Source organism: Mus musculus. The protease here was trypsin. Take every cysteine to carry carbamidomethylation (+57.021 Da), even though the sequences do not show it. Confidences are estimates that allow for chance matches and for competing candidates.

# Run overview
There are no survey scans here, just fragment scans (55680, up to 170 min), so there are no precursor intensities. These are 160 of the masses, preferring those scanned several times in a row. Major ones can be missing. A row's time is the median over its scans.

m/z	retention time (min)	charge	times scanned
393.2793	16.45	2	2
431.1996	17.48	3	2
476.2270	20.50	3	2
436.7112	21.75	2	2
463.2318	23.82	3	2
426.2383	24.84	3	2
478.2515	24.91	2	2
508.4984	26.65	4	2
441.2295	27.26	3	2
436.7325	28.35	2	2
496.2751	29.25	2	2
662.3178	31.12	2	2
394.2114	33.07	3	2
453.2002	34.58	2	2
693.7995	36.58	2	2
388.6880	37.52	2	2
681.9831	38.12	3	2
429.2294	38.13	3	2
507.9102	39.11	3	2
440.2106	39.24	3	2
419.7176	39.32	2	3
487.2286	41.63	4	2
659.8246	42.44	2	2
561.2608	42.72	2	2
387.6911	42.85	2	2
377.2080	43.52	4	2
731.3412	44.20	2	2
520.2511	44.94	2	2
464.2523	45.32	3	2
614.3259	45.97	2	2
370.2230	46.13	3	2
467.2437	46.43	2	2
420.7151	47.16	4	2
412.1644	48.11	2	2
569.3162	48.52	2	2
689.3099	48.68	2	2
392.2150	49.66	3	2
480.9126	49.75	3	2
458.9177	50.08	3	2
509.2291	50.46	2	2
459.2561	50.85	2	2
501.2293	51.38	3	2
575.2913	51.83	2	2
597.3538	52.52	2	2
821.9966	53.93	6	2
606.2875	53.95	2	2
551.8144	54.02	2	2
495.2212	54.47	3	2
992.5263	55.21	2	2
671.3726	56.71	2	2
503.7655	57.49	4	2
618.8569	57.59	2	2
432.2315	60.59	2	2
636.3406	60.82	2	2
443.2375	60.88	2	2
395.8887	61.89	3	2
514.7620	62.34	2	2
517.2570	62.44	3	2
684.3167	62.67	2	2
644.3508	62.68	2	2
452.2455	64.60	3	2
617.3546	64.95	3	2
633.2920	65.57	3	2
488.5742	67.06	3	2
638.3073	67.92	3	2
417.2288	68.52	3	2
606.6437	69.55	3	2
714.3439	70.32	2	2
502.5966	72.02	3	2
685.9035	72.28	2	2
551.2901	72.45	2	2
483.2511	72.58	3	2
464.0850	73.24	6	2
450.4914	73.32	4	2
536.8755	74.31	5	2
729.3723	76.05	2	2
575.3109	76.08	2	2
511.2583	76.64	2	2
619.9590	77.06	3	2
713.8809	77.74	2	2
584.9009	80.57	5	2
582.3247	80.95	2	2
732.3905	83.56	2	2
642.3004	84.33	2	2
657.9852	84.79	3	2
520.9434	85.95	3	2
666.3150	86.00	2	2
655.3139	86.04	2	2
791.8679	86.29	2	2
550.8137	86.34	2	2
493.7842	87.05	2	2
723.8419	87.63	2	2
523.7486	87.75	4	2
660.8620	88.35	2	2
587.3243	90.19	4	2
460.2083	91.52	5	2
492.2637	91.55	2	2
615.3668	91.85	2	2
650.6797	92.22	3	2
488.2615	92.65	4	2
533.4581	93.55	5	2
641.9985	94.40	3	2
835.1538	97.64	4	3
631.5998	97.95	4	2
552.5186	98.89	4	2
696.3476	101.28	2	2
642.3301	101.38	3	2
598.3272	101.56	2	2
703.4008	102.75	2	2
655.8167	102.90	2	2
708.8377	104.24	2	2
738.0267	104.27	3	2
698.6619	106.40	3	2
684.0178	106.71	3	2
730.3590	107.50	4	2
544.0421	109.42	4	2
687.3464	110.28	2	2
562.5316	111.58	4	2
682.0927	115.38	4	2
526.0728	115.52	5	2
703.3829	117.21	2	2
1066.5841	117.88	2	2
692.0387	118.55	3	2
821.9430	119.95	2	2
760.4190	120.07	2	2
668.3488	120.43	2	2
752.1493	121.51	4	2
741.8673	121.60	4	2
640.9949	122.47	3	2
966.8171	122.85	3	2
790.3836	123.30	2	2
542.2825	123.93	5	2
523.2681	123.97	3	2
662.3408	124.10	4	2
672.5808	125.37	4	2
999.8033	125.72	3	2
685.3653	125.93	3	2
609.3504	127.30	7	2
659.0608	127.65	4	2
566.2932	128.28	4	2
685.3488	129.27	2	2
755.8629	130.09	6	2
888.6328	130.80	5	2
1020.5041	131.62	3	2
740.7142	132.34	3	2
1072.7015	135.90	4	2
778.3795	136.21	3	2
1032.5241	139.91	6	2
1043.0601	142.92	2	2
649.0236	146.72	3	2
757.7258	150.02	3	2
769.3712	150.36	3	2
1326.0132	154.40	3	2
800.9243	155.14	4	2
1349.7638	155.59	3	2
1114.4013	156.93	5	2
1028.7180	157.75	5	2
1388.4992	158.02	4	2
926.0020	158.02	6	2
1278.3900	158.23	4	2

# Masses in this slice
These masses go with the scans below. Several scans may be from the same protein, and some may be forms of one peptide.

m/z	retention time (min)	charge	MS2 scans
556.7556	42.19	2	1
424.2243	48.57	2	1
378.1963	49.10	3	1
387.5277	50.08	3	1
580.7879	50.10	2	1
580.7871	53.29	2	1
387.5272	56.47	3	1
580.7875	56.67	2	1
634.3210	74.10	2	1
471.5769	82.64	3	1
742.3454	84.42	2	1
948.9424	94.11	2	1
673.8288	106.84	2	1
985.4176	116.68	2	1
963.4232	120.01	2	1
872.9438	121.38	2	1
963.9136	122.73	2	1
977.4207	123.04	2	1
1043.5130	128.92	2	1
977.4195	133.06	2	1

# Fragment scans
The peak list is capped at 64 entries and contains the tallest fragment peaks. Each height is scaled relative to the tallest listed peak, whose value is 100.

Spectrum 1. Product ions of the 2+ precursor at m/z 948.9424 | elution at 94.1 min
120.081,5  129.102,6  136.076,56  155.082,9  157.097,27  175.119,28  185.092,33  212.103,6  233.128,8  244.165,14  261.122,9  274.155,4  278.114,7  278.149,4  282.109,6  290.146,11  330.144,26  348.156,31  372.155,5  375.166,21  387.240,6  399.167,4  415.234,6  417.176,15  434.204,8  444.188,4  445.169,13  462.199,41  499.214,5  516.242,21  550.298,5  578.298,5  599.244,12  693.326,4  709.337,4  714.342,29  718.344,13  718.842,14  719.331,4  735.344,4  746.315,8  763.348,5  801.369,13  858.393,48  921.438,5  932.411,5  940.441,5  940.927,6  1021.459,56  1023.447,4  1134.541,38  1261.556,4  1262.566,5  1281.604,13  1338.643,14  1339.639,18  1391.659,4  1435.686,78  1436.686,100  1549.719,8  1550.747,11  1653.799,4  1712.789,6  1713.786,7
Annotation:
- y1 +R, 175.119
- y2 +D, 290.146
- y4 +PE, 516.242
- y6 +PT, 714.342
- y7 +S, 801.369
- y8 +G, 858.393
- y9 +Y, 1021.459
- y10 +L, 1134.541
- y11 +F, 1281.604
- y12 +G, 1338.643
- y13 +P, 1435.686
- y13++, 718.344
- y14 +N, 1549.719
- y15 +Y, 1712.789
- b2 +SP, 185.092
- b3 +Y, 348.156
- b4 +N, 462.199
- b7 +PGF, 763.348
- y4-NH3, 499.214
- y13-H2O++, 709.337
- b3-H2O, 330.144
- b4-H2O, 444.188
- b4-NH3, 445.169
- b6-NH3, 599.244
- b7-NH3, 746.315
- a2, 157.097
- a4, 434.204
- a7, 735.344
- int(PG), 155.082
- int(NP), 212.103
- int(PY-CO), 233.128
- int(PY), 261.122
- int(YN), 278.114
- int(PYN), 375.166
- int(PGFL), 415.234
- int(PGFLY), 578.298
- F immonium, 120.081
- Y immonium, 136.076
- y13++ M+1, 718.842
- y12 M+1, 1339.639
- y13 M+1, 1436.686
- y15 M+1, 1713.786
ID: SPYNPGFLYGSPTPEDR, very high, 99%
Source protein: Alpha-sarcoglycan (Sgca, P82350)

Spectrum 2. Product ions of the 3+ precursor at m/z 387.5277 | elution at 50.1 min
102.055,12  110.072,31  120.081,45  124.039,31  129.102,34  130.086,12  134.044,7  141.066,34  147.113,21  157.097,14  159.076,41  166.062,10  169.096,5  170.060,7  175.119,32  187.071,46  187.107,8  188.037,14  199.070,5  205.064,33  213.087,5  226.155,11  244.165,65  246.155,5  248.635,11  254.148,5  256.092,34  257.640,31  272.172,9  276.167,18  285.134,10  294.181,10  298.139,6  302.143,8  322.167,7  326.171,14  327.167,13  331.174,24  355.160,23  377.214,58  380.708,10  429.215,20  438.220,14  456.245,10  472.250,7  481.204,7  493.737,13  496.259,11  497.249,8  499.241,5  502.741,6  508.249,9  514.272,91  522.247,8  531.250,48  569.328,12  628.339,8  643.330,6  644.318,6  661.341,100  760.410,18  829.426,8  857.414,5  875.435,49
Annotation:
- y1 +R, 175.119
- y2 +T, 276.167
- y3 +T, 377.214
- y4 +H, 514.272
- y4++, 257.640
- y5 +F, 661.341
- y5++, 331.174
- y6 +V, 760.410
- y6++, 380.708
- y7 +S[Formyl], 875.435
- y7++, 438.220
- y8++ +E, 502.741
- y9++ +G, 531.250
- b2 +VG, 157.097
- b9++, 493.737
- y4-H2O, 496.259
- y4-NH3, 497.249
- y4-H2O++, 248.635
- y5-H2O, 643.330
- y5-NH3, 644.318
- y5-H2O++, 322.167
- y7-H2O++, 429.215
- y9-H2O++, 522.247
- a2, 129.102
- int(GE-CO), 159.076
- int(GE), 187.071
- int(FH), 285.134
- E immonium, 102.055
- H immonium, 110.072
- F immonium, 120.081
ID: VGES[Formyl]VFHTTR, high, 90%
Source protein: NADH dehydrogenase [ubiquinone] 1 alpha subcomplex subunit 13 (Ndufa13, Q9ERS2)

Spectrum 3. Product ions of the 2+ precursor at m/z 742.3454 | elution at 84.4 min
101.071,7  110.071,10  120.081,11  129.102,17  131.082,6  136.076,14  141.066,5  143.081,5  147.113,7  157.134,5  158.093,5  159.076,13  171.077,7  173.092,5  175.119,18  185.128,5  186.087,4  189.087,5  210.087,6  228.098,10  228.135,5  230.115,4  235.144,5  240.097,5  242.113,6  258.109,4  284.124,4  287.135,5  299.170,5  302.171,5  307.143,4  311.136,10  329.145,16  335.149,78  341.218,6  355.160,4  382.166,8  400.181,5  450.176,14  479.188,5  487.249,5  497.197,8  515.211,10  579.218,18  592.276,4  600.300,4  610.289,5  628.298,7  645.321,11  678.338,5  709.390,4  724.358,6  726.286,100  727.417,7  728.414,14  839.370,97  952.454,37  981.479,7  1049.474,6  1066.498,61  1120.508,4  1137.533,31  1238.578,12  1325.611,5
Annotation:
- y1 +R, 175.119
- y2 +C, 335.149
- y3 +D, 450.176
- y4 +E, 579.218
- y5 +F, 726.286
- y6 +I, 839.370
- y7 +L, 952.454
- y8 +N, 1066.498
- y9 +A, 1137.533
- y10 +T, 1238.578
- y11 +S, 1325.611
- b2 +AS, 159.076
- b7, 645.321
- y1-NH3, 158.093
- y8-NH3, 1049.474
- y9-NH3, 1120.508
- b2-H2O, 141.066
- b3-H2O, 228.098
- b4-H2O, 329.145
- b5-H2O, 400.181
- b6-NH3, 515.211
- b7-NH3, 628.298
- a2, 131.082
- int(ST-H2O), 171.077
- int(TA), 173.092
- int(AN), 186.087
- int(ST), 189.087
- int(NL), 228.135
- int(TAN), 287.135
- int(ANL), 299.170
- int(NLI), 341.218
- F immonium, 120.081
ID: ASSTANLIFEDCR, very high, 99%
Source protein: Short-chain specific acyl-CoA dehydrogenase, mitochondrial (Acads, Q07417)

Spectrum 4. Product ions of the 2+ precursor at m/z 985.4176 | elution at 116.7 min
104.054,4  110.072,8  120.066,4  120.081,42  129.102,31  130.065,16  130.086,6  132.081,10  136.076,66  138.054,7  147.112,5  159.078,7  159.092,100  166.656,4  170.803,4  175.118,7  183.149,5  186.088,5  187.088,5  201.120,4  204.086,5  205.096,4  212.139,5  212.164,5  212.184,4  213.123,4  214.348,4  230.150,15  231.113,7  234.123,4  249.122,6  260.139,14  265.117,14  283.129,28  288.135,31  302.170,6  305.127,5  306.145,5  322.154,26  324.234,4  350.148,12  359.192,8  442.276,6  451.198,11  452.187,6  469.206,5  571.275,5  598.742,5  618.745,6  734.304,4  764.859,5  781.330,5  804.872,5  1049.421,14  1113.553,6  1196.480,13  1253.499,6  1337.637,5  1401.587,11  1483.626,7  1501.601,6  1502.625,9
Annotation:
- y1 +T, 120.066
- y2 +Y, 283.129
- y3 +W, 469.206
- b2 +TK, 230.150
- b3 +E, 359.192
- b9, 1049.421
- b10 +F, 1196.480
- b10++, 598.742
- b11 +G, 1253.499
- b13 +FT, 1501.601
- y2-H2O, 265.117
- y3-H2O, 451.198
- b2-H2O, 212.139
- b2-NH3, 213.123
- b11-NH3++, 618.745
- b13-H2O, 1483.626
- int(NA), 186.088
- int(FG), 205.096
- int(FT-H2O), 231.113
- int(FT), 249.122
- int(TW-CO), 260.139
- int(TW), 288.135
- int(GFT), 306.145
- int(WY-CO), 322.154
- int(WY), 350.148
- M immonium, 104.054
- F immonium, 120.081
- Y immonium, 136.076
- W immonium, 159.092
ID: TKEEM[Oxidation]S[Formyl]NANFGFTWYT, moderate, 80%
Source protein: NADH dehydrogenase [ubiquinone] 1 alpha subcomplex subunit 13 (Ndufa13, Q9ERS2), if the peptide is right

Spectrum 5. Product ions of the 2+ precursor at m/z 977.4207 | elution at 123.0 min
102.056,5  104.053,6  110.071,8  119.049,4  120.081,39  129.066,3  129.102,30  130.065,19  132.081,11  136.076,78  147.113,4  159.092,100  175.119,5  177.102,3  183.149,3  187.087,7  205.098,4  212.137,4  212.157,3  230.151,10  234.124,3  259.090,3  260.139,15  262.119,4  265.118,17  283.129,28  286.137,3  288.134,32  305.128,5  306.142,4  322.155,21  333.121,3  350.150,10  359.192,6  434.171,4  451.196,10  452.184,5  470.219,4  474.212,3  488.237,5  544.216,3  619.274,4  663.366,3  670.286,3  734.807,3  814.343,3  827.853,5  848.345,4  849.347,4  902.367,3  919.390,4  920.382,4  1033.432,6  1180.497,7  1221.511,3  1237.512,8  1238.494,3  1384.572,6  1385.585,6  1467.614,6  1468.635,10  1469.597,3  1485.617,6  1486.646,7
Annotation:
- y2 +YT, 283.129
- b2 +TK, 230.151
- b3 +E, 359.192
- b4 +E, 488.237
- b5 +M, 619.274
- b7 +S[Formyl]N, 848.345
- b8 +A, 919.390
- b9 +N, 1033.432
- b10 +F, 1180.497
- b11 +G, 1237.512
- b12 +F, 1384.572
- b13 +T, 1485.617
- y1-H2O, 102.056
- y2-H2O, 265.118
- y3-H2O, 451.196
- b2-H2O, 212.137
- b4-H2O, 470.219
- b8-NH3, 902.367
- b13-H2O, 1467.614
- b13-NH3++, 734.807
- b14-NH3++, 827.853
- int(FG-CO), 177.102
- int(FG), 205.098
- int(NF-CO), 234.124
- int(EE), 259.090
- int(TW-CO), 260.139
- int(NF), 262.119
- int(TW), 288.134
- int(GFT), 306.142
- int(WY-CO), 322.155
- int(WY), 350.150
- M immonium, 104.053
- F immonium, 120.081
- Y immonium, 136.076
- W immonium, 159.092
- b7 M+1, 849.347
- b12 M+1, 1385.585
ID: TKEEMS[Formyl]NANFGFTWYT, high, 85%
Source protein: NADH dehydrogenase [ubiquinone] 1 alpha subcomplex subunit 13 (Ndufa13, Q9ERS2)

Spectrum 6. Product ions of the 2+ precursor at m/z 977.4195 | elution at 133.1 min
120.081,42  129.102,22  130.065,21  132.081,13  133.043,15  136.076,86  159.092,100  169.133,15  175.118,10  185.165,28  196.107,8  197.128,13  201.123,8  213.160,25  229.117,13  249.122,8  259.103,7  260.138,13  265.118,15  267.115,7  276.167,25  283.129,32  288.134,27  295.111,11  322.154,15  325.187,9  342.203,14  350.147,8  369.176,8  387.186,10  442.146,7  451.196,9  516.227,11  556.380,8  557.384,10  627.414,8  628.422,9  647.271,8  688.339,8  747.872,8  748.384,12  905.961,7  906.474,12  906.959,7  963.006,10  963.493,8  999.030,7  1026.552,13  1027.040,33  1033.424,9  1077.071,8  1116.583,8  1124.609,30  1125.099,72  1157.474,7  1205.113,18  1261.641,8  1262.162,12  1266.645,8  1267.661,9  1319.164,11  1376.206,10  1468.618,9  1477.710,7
Annotation:
- y2 +YT, 283.129
- b3 +[Formyl]-TKE, 387.186
- b4 +E, 516.227
- b5 +M, 647.271
- b9, 1033.424
- y2-H2O, 265.118
- y3-H2O, 451.196
- b3-H2O, 369.176
- b13-NH3, 1468.618
- F immonium, 120.081
- Y immonium, 136.076
- W immonium, 159.092
ID: [Formyl]-TKEEMSNANFGFTWYT, very low, 20% / TK[Formyl]EEMSNANFGFTWYT, very low, 10% / T[Formyl]KEEMSNANFGFTWYT, very low, 5%
Too few site-determining ions to place the modification firmly.
Source protein: NADH dehydrogenase [ubiquinone] 1 alpha subcomplex subunit 13 (Ndufa13, Q9ERS2), if the peptide is right

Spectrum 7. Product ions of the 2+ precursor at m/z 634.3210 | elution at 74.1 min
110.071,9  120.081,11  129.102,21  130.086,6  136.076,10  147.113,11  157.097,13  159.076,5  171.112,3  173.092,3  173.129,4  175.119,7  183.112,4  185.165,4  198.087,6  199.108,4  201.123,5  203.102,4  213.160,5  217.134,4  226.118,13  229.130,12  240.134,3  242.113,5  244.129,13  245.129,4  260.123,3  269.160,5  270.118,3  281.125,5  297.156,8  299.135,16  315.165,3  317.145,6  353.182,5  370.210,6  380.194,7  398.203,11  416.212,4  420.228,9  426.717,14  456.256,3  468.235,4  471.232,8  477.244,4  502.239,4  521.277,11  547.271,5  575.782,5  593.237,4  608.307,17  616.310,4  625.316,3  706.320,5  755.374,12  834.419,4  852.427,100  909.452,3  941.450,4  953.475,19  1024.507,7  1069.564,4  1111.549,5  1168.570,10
Annotation:
- y1 +K, 147.113
- y3 +CL, 420.228
- y4 +T, 521.277
- y5 +S, 608.307
- y6 +F, 755.374
- y7 +P, 852.427
- y7++, 426.717
- y8 +T, 953.475
- y8++, 477.244
- y9 +A, 1024.507
- y10 +S, 1111.549
- y11 +G, 1168.570
- b2 +VG, 157.097
- b3 +S, 244.129
- b4 +A, 315.165
- b5 +T, 416.212
- y1-NH3, 130.086
- y7-H2O, 834.419
- y8-H2O++, 468.235
- y10-H2O++, 547.271
- y11-H2O++, 575.782
- b3-H2O, 226.118
- b4-H2O, 297.156
- b5-H2O, 398.203
- a2, 129.102
- parent-H2O++, 625.316
- int(SA), 159.076
- int(TP-CO), 171.112
- int(AT), 173.092
- int(TP), 199.108
- int(PF-CO), 217.134
- int(SAT-H2O), 242.113
- int(PF), 245.129
- int(SAT), 260.123
- int(GSAT), 317.145
- int(PFSTC), 593.237
- int(PFSTCL), 706.320
- F immonium, 120.081
ID: VGSATPFSTCLK, very high, 99%
Source protein: Alpha-sarcoglycan (Sgca, P82350)

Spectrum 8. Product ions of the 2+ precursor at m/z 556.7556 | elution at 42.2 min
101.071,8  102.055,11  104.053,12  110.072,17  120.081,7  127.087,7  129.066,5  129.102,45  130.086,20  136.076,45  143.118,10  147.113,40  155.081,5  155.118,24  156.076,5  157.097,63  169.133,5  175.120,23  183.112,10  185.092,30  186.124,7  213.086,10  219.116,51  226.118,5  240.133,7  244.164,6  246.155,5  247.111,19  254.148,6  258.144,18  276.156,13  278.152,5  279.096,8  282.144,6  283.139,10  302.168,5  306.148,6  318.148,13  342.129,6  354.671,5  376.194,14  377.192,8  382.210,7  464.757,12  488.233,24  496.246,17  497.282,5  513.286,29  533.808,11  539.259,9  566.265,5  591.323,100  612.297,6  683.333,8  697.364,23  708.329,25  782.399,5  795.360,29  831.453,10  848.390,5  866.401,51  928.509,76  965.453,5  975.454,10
Annotation:
- y1 +R, 175.120
- y2 +A, 246.155
- y4 +SY, 496.246
- y5++ +D, 306.148
- y6 +P, 708.329
- y6++, 354.671
- y7 +S, 795.360
- y8 +A, 866.401
- y9 +V, 965.453
- b2 +M[Oxidation]V, 247.111
- b3 +A, 318.148
- y8-H2O, 848.390
- b2-CH4SO, 183.112
- b3-CH4SO, 254.148
- a2, 219.116
- int(VAS-H2O), 240.133
- int(VAS), 258.144
- M immonium, 104.053
- Y immonium, 136.076
ID: M[Oxidation]VASPDSYAR, very high, 99%
Source protein: Alpha-sarcoglycan (Sgca, P82350)

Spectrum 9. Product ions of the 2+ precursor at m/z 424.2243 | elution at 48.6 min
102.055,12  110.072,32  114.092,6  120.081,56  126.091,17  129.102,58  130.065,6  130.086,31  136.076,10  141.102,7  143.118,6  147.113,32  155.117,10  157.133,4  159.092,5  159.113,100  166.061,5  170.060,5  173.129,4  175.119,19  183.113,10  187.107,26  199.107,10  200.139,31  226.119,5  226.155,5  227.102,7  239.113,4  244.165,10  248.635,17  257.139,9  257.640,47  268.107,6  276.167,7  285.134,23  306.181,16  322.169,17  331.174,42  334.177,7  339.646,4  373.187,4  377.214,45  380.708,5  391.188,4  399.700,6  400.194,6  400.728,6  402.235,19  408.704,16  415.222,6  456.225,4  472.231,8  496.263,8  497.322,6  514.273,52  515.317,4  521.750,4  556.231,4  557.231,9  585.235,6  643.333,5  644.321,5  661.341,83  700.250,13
Compared with scan 2, the neutral mass is about 313.13 Da lighter. The peaks in common include that scan's y1, y2, y3, y4, y4++, y5, y5++ and y6++.
Annotation:
- y1 +R, 175.119
- y2 +T, 276.167
- y3 +T, 377.214
- y4 +H, 514.273
- y4++, 257.640
- y5 +F, 661.341
- y5++, 331.174
- y6++ +V, 380.708
- b2 +SV, 187.107
- b3 +F, 334.177
- y4-H2O, 496.263
- y4-H2O++, 248.635
- y5-H2O, 643.333
- y5-NH3, 644.321
- y5-H2O++, 322.169
- a2, 159.113
- a3, 306.181
- parent-H2O++, 415.222
- int(HT), 239.113
- int(FH-CO), 257.139
- int(FH), 285.134
- H immonium, 110.072
- F immonium, 120.081
ID: SVFHTTR, very high, 99%
Source protein: NADH dehydrogenase [ubiquinone] 1 alpha subcomplex subunit 13 (Ndufa13, Q9ERS2)

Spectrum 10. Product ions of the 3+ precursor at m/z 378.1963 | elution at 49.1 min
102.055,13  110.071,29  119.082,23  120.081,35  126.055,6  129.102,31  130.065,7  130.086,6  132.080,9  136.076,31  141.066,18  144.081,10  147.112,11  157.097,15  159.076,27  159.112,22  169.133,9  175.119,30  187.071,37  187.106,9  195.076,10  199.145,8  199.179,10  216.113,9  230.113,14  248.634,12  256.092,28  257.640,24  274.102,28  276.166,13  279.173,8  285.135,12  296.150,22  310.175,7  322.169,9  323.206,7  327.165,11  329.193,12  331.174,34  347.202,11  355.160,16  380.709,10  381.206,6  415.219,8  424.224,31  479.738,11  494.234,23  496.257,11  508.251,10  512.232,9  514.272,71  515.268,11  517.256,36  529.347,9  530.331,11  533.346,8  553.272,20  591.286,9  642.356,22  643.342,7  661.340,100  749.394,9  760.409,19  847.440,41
Against scan 2, the neutral mass is about 27.99 Da lighter. Recurring here: that scan's y1, y2, y4, y4++, y5, y5++, y6 and y6++. Moved by the same mass, divided by the ion's charge: scan 2's b9++ to 479.738, y7 to 847.440, y7++ to 424.224, y9++ to 517.256.
Annotation:
- y1 +R, 175.119
- y2 +T, 276.166
- y4 +HT, 514.272
- y4++, 257.640
- y5 +F, 661.340
- y5++, 331.174
- y6 +V, 760.409
- y6++, 380.709
- y7 +S, 847.440
- y7++, 424.224
- y9++ +GE, 517.256
- b2 +VG, 157.097
- b9++, 479.738
- y4-H2O, 496.257
- y4-H2O++, 248.634
- y5-H2O++, 322.169
- y7-H2O++, 415.219
- y9-H2O++, 508.251
- b4-H2O, 355.160
- a2, 129.102
- int(GE-CO), 159.076
- int(SV-CO), 159.112
- int(GE), 187.071
- int(SV), 187.106
- int(GES-H2O), 256.092
- int(GES), 274.102
- int(FH), 285.135
- E immonium, 102.055
- H immonium, 110.071
- F immonium, 120.081
ID: VGESVFHTTR, very high, 99%
Source protein: NADH dehydrogenase [ubiquinone] 1 alpha subcomplex subunit 13 (Ndufa13, Q9ERS2)

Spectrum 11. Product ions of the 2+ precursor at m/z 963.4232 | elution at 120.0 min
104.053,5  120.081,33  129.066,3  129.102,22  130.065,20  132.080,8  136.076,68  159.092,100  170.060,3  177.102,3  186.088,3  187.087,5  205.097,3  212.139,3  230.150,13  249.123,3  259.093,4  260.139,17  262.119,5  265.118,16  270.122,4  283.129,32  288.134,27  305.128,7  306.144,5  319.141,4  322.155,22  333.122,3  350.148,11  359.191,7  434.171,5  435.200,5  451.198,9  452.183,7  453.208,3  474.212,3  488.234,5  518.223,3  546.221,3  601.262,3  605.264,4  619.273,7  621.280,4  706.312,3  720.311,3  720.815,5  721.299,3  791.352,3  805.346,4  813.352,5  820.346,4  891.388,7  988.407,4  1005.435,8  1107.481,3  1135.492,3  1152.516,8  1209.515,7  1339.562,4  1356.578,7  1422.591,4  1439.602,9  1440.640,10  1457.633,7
Compared with scan 5, the neutral mass is about 28.00 Da lighter. Recurring here: scan 5's b2, b3, b4, b5 and y2. Moved by the same mass: that scan's b7 to 820.346, b8 to 891.388, b9 to 1005.435, b11 to 1209.515, b12 to 1356.578.
Annotation:
- y2 +YT, 283.129
- b2 +TK, 230.150
- b3 +E, 359.191
- b4 +E, 488.234
- b5 +M, 619.273
- b6 +S, 706.312
- b7 +N, 820.346
- b8 +A, 891.388
- b9 +N, 1005.435
- b11 +FG, 1209.515
- b11++, 605.264
- b12 +F, 1356.578
- b13 +T, 1457.633
- y2-H2O, 265.118
- y3-H2O, 451.198
- b2-H2O, 212.139
- b5-H2O, 601.262
- b9-NH3, 988.407
- b12-NH3, 1339.562
- b13-H2O++, 720.311
- b13-NH3++, 720.815
- b14-H2O++, 813.352
- int(FG-CO), 177.102
- int(NA), 186.088
- int(FG), 205.097
- int(FT), 249.123
- int(EE), 259.093
- int(TW-CO), 260.139
- int(NF), 262.119
- int(TW-H2O), 270.122
- int(TW), 288.134
- int(GFT), 306.144
- int(NFG), 319.141
- int(WY-CO), 322.155
- int(MSN), 333.122
- int(WY), 350.148
- int(FTW), 435.200
- M immonium, 104.053
- F immonium, 120.081
- Y immonium, 136.076
- W immonium, 159.092
ID: TKEEMSNANFGFTWYT, very high, 99%
Source protein: NADH dehydrogenase [ubiquinone] 1 alpha subcomplex subunit 13 (Ndufa13, Q9ERS2)

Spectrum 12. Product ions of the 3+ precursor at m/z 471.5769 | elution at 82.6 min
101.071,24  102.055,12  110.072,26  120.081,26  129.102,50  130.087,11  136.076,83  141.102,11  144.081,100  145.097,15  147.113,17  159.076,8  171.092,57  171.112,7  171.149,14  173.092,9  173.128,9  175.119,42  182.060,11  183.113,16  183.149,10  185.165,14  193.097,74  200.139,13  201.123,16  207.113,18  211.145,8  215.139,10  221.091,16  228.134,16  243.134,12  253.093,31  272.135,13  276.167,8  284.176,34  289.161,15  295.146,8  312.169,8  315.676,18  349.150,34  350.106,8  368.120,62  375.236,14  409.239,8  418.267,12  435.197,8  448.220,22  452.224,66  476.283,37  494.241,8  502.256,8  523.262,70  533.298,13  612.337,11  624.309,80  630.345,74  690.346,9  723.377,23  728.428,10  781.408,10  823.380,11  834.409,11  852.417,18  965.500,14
Annotation:
- y1 +R, 175.119
- y2 +N, 289.161
- y3 +Y, 452.224
- y4 +A, 523.262
- y5 +T, 624.309
- y6 +V, 723.377
- y7 +E, 852.417
- y8 +I, 965.500
- b2 +GY, 221.091
- b3 +Q, 349.150
- b4 +V, 448.220
- b6 +IE, 690.346
- y2-NH3, 272.135
- y3-NH3, 435.197
- y7-H2O, 834.409
- a2, 193.097
- Q immonium, 101.071
- E immonium, 102.055
- Y immonium, 136.076
ID: GYQVIEVTAYNR, very high, 99%
Source protein: Alpha-sarcoglycan (Sgca, P82350)

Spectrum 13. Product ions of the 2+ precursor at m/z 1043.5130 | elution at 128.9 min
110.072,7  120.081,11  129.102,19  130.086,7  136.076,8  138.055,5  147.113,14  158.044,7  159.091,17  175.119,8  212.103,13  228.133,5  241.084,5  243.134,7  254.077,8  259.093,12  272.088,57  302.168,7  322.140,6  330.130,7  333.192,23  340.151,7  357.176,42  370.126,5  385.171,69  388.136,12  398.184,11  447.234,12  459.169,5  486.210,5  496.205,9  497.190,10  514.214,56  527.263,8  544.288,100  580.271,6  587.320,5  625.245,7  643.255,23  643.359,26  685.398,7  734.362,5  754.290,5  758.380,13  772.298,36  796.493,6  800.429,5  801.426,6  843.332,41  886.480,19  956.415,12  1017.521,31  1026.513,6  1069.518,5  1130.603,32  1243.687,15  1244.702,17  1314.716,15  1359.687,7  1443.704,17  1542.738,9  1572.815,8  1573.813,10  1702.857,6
Annotation:
- y1 +K, 147.113
- y2 +W, 333.192
- y3 +N, 447.234
- y4 +P, 544.288
- y5 +V, 643.359
- y6 +D, 758.380
- y7 +K, 886.480
- y8 +M, 1017.521
- y9 +I, 1130.603
- y10 +I, 1243.687
- y11 +A, 1314.716
- y13 +EE, 1572.815
- b1 +[Formyl]-E, 158.044
- b2 +N, 272.088
- b3 +L, 385.171
- b4 +E, 514.214
- b5 +E, 643.255
- b6 +E, 772.298
- b7 +A, 843.332
- b8 +I, 956.415
- b9 +I, 1069.518
- b13, 1542.738
- y1-H2O, 129.102
- y1-NH3, 130.086
- y4-NH3, 527.263
- b2-H2O, 254.077
- b4-H2O, 496.205
- b4-NH3, 497.190
- b5-H2O, 625.245
- b6-H2O, 754.290
- a3, 357.176
- int(PN), 212.103
- int(NL), 228.133
- int(EE-H2O), 241.084
- int(LE), 243.134
- int(EE), 259.093
- int(EEA), 330.130
- int(EEE-H2O), 370.126
- int(EEE), 388.136
- int(PNW), 398.184
- int(EEEA), 459.169
- W immonium, 159.091
- y13 M+1, 1573.813
ID: [Formyl]-ENLEEEAIIMKDVPNWK, high, 90%
Source protein: NADH dehydrogenase [ubiquinone] 1 alpha subcomplex subunit 13 (Ndufa13, Q9ERS2)

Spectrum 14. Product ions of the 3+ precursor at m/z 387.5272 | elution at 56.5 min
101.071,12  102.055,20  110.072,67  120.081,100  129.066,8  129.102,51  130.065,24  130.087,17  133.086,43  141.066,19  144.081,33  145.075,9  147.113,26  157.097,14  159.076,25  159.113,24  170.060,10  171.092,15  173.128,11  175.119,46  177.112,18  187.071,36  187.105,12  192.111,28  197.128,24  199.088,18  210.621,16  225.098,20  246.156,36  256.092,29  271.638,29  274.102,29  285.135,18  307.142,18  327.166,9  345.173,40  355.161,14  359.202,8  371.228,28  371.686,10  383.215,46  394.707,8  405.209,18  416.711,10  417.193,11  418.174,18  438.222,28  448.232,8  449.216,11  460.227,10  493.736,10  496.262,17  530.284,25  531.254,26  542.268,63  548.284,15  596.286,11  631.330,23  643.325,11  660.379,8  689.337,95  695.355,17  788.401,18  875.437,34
Annotation:
- y1 +R, 175.119
- y3 +T[Formyl]T, 405.209
- y4 +H, 542.268
- y4++, 271.638
- y5 +F, 689.337
- y5++, 345.173
- y6 +V, 788.401
- y6++, 394.707
- y7 +S, 875.437
- y7++, 438.222
- y9++ +GE, 531.254
- b2 +VG, 157.097
- b9++, 493.736
- b4-H2O, 355.161
- a2, 129.102
- int(GE-CO), 159.076
- int(GE), 187.071
- int(GES-H2O), 256.092
- int(GES), 274.102
- int(FH), 285.135
- E immonium, 102.055
- H immonium, 110.072
- F immonium, 120.081
ID: VGESVFHT[Formyl]TR, low, 45% / VGESVFHTT[Formyl]R, low, 45%
Too few site-determining ions to place the modification firmly.
Source protein: NADH dehydrogenase [ubiquinone] 1 alpha subcomplex subunit 13 (Ndufa13, Q9ERS2)

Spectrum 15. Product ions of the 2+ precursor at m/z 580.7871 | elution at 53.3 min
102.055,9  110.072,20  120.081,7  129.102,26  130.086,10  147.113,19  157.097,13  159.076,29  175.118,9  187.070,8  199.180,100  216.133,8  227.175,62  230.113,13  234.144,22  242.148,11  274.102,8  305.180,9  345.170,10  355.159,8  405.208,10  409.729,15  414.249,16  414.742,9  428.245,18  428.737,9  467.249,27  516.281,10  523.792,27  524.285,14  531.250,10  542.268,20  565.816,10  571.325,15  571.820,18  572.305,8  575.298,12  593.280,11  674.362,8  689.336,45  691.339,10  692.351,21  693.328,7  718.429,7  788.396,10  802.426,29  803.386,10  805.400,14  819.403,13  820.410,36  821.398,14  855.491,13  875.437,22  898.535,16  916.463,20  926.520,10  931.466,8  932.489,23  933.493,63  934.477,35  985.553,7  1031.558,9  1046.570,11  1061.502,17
Annotation:
- y1 +R, 175.118
- y3 +T[Formyl]T, 405.208
- y4 +H, 542.268
- y5 +F, 689.336
- y5++, 345.170
- y6 +V, 788.396
- y7 +S, 875.437
- y9 +GE, 1061.502
- y9++, 531.250
- b2 +VG, 157.097
- b4-H2O, 355.159
- a2, 129.102
- E immonium, 102.055
- H immonium, 110.072
- F immonium, 120.081
ID: VGESVFHT[Formyl]TR, low, 45% / VGESVFHTT[Formyl]R, low, 45%
Too few site-determining ions to place the modification firmly.
Source protein: NADH dehydrogenase [ubiquinone] 1 alpha subcomplex subunit 13 (Ndufa13, Q9ERS2)

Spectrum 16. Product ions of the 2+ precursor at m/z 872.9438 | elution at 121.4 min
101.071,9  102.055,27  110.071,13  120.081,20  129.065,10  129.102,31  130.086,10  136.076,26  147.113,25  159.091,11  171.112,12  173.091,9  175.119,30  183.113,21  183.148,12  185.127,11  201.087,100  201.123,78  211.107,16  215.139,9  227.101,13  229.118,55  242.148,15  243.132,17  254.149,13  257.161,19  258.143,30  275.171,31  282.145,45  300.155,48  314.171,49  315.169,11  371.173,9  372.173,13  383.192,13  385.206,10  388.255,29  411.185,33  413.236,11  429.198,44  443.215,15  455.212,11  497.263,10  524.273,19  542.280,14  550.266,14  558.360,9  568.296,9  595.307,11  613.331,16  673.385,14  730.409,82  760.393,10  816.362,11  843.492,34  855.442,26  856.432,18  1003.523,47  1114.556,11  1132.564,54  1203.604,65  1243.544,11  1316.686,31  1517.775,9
Annotation: no assignments
ID: none found

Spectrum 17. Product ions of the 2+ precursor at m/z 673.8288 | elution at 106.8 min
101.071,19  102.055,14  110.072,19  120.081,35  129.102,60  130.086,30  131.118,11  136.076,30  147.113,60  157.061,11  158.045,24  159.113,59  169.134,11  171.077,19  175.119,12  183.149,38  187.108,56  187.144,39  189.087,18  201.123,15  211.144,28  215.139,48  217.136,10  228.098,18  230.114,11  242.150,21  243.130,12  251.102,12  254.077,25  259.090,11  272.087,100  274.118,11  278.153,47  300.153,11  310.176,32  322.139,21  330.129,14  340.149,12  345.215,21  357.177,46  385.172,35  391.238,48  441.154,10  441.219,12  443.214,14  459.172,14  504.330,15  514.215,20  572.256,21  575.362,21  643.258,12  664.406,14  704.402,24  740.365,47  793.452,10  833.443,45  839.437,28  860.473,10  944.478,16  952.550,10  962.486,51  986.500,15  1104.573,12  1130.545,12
Relative to scan 13, this peptide measures about 739.37 Da lighter. The peaks in common include scan 13's b1, b2, b3, b4, b5 and y1. Shifted by that mass: that scan's y8 to 278.153 (y2 here), y9 to 391.238 (y3 here), y11 to 575.362 (y5 here), y13 to 833.443 (y7 here).
Annotation:
- y1 +K, 147.113
- y2 +M, 278.153
- y3 +I, 391.238
- y5 +AI, 575.362
- y6 +E, 704.402
- y7 +E, 833.443
- y8 +E, 962.486
- b1 +[Formyl]-E, 158.045
- b2 +N, 272.087
- b3 +L, 385.172
- b4 +E, 514.215
- b5 +E, 643.258
- y1-H2O, 129.102
- y1-NH3, 130.086
- y8-H2O, 944.478
- b2-H2O, 254.077
- a3, 357.177
- int(EEA), 330.129
- int(EEAI), 443.214
- int(EEEA), 459.172
- E immonium, 102.055
ID: [Formyl]-ENLEEEAIIMK, high, 90%
Source protein: NADH dehydrogenase [ubiquinone] 1 alpha subcomplex subunit 13 (Ndufa13, Q9ERS2)

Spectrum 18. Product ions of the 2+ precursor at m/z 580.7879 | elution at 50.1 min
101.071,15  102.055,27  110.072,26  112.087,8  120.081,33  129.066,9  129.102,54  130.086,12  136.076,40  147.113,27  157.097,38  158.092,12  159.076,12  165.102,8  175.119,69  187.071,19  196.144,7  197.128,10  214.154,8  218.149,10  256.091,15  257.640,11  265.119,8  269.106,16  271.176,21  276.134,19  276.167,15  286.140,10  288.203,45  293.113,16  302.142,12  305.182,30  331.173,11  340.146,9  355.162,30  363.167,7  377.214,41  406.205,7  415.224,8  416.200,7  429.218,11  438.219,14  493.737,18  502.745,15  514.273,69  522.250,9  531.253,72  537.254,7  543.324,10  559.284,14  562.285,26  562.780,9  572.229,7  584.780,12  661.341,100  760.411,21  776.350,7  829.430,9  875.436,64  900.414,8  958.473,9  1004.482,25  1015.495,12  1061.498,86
The same neutral mass as scan 2, at another charge and at about the same time. Recurring here: that scan's y4, y5, y5++, y6, y7, y7++, y8++ and y9++.
Annotation:
- y1 +R, 175.119
- y2 +T, 276.167
- y3 +T, 377.214
- y4 +H, 514.273
- y5 +F, 661.341
- y5++, 331.173
- y6 +V, 760.411
- y7 +S[Formyl], 875.436
- y7++, 438.219
- y8 +E, 1004.482
- y8++, 502.745
- y9 +G, 1061.498
- y9++, 531.253
- b2 +VG, 157.097
- b3 +E, 286.140
- b9++, 493.737
- y1-NH3, 158.092
- y7-H2O++, 429.218
- y9-H2O++, 522.250
- a2, 129.102
- int(GE-CO), 159.076
- int(GE), 187.071
- E immonium, 102.055
- H immonium, 110.072
- R-NH3 immonium, 112.087
- F immonium, 120.081
ID: VGES[Formyl]VFHTTR, high, 90%
Source protein: NADH dehydrogenase [ubiquinone] 1 alpha subcomplex subunit 13 (Ndufa13, Q9ERS2)

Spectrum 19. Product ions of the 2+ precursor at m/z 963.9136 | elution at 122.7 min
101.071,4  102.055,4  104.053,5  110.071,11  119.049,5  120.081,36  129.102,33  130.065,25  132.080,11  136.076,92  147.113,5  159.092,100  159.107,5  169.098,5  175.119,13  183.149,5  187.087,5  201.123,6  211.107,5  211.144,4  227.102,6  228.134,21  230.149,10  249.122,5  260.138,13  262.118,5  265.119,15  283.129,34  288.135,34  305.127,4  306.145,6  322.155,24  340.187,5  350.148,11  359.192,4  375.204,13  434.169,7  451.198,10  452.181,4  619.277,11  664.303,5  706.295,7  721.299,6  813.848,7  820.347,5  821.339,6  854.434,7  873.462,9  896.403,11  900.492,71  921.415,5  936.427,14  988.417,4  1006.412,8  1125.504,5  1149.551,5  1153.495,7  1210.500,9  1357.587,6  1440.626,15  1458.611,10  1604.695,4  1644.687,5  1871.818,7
Compared with scan 11, this peptide measures about 0.98 Da heavier. The peaks in common include scan 11's b2, b3, b5, b6, b7 and y2. Shifted by that mass: that scan's b9 to 1006.412, b11 to 1210.500, b12 to 1357.587, b13 to 1458.611.
Annotation:
- y2 +YT, 283.129
- y7, 921.415
- b2 +TK, 230.149
- b3 +E, 359.192
- b5 +EM, 619.277
- b6 +S, 706.295
- b7 +N, 820.347
- b9 +AN[Deamidated], 1006.412
- b10 +F, 1153.495
- b11 +G, 1210.500
- b12 +F, 1357.587
- b13 +T, 1458.611
- b14 +W, 1644.687
- y1-H2O, 102.055
- y2-H2O, 265.119
- y3-H2O, 451.198
- b9-H2O, 988.417
- b13-H2O, 1440.626
- b13-NH3++, 721.299
- b14-H2O++, 813.848
- int(FT), 249.122
- int(TW-CO), 260.138
- int(TW), 288.135
- int(GFT), 306.145
- int(WY-CO), 322.155
- int(WY), 350.148
- M immonium, 104.053
- F immonium, 120.081
- Y immonium, 136.076
- W immonium, 159.092
ID: TKEEMSNAN[Deamidated]FGFTWYT, moderate, 70% / TKEEMSN[Deamidated]ANFGFTWYT, very low, 25%
Too few site-determining ions to place the modification firmly.
Source protein: NADH dehydrogenase [ubiquinone] 1 alpha subcomplex subunit 13 (Ndufa13, Q9ERS2)

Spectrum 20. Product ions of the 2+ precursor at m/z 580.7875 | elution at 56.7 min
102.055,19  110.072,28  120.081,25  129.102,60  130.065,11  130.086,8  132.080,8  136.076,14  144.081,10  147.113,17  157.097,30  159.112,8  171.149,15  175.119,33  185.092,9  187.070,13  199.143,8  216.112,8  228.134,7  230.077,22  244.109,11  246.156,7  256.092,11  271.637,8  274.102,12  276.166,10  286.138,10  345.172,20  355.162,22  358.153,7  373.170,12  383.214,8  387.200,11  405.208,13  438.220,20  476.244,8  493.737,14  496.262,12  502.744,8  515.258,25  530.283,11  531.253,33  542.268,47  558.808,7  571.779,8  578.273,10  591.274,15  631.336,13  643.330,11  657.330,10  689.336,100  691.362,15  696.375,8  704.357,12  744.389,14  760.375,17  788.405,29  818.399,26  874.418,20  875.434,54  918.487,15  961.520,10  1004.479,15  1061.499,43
The same precursor as scan 18, but 7 min later. A modification may sit on another residue here, which would move the fragments between the two sites. Recurring here: scan 18's y1, y2, y7, y7++, y8, y8++, y9 and y9++.
Annotation:
- y1 +R, 175.119
- y2 +T, 276.166
- y3 +T[Formyl], 405.208
- y4 +H, 542.268
- y5 +F, 689.336
- y5++, 345.172
- y6 +V, 788.405
- y7 +S, 875.434
- y7++, 438.220
- y8 +E, 1004.479
- y8++, 502.744
- y9 +G, 1061.499
- y9++, 531.253
- b2 +VG, 157.097
- b3 +E, 286.138
- b4 +S, 373.170
- b9++, 493.737
- y3-H2O, 387.200
- b4-H2O, 355.162
- a2, 129.102
- parent-H2O++, 571.779
- int(GE), 187.070
- int(GES-H2O), 256.092
- int(GES), 274.102
- E immonium, 102.055
- H immonium, 110.072
- F immonium, 120.081
ID: VGESVFHT[Formyl]TR, moderate, 80% / VGESVFHTT[Formyl]R, very low, 10%
Too few site-determining ions to place the modification firmly.
Source protein: NADH dehydrogenase [ubiquinone] 1 alpha subcomplex subunit 13 (Ndufa13, Q9ERS2)

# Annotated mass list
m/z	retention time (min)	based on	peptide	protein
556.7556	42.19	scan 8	M[Oxidation]VASPDSYAR	Sgca
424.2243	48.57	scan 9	SVFHTTR	Ndufa13
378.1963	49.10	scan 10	VGESVFHTTR	Ndufa13
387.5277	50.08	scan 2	VGES[Formyl]VFHTTR	Ndufa13
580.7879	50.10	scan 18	VGES[Formyl]VFHTTR	Ndufa13
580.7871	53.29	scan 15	VGESVFHT[Formyl]TR (site uncertain)	Ndufa13
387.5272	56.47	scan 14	VGESVFHT[Formyl]TR (site uncertain)	Ndufa13
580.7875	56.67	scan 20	VGESVFHT[Formyl]TR (site uncertain)	Ndufa13
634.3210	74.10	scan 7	VGSATPFSTCLK	Sgca
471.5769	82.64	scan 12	GYQVIEVTAYNR	Sgca
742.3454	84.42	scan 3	ASSTANLIFEDCR	Acads
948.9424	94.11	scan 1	SPYNPGFLYGSPTPEDR	Sgca
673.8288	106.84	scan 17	[Formyl]-ENLEEEAIIMK	Ndufa13
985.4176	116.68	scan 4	TKEEM[Oxidation]S[Formyl]NANFGFTWYT (uncertain)	Ndufa13, if the peptide is right
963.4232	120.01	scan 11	TKEEMSNANFGFTWYT	Ndufa13
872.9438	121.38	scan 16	not assigned	-
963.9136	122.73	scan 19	TKEEMSNAN[Deamidated]FGFTWYT (site uncertain)	Ndufa13
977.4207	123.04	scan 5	TKEEMS[Formyl]NANFGFTWYT	Ndufa13
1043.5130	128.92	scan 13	[Formyl]-ENLEEEAIIMKDVPNWK	Ndufa13
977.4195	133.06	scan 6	[Formyl]-TKEEMSNANFGFTWYT (only a guess)	Ndufa13, if the peptide is right

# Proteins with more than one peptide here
- Scans 1, 7, 8 and 12: 4 peptides of Alpha-sarcoglycan (Sgca, P82350). These scans cover residues 82-110 and 200-221 of its 387 residues.
- Scans 2, 5, 9, 10, 11, 13, 14, 15, 17, 18, 19 and 20: 5 peptides of NADH dehydrogenase [ubiquinone] 1 alpha subcomplex subunit 13 (Ndufa13, Q9ERS2). These scans cover residues 89-115 and 129-144 of its 144 residues. Scans 4 and 6 may belong here too.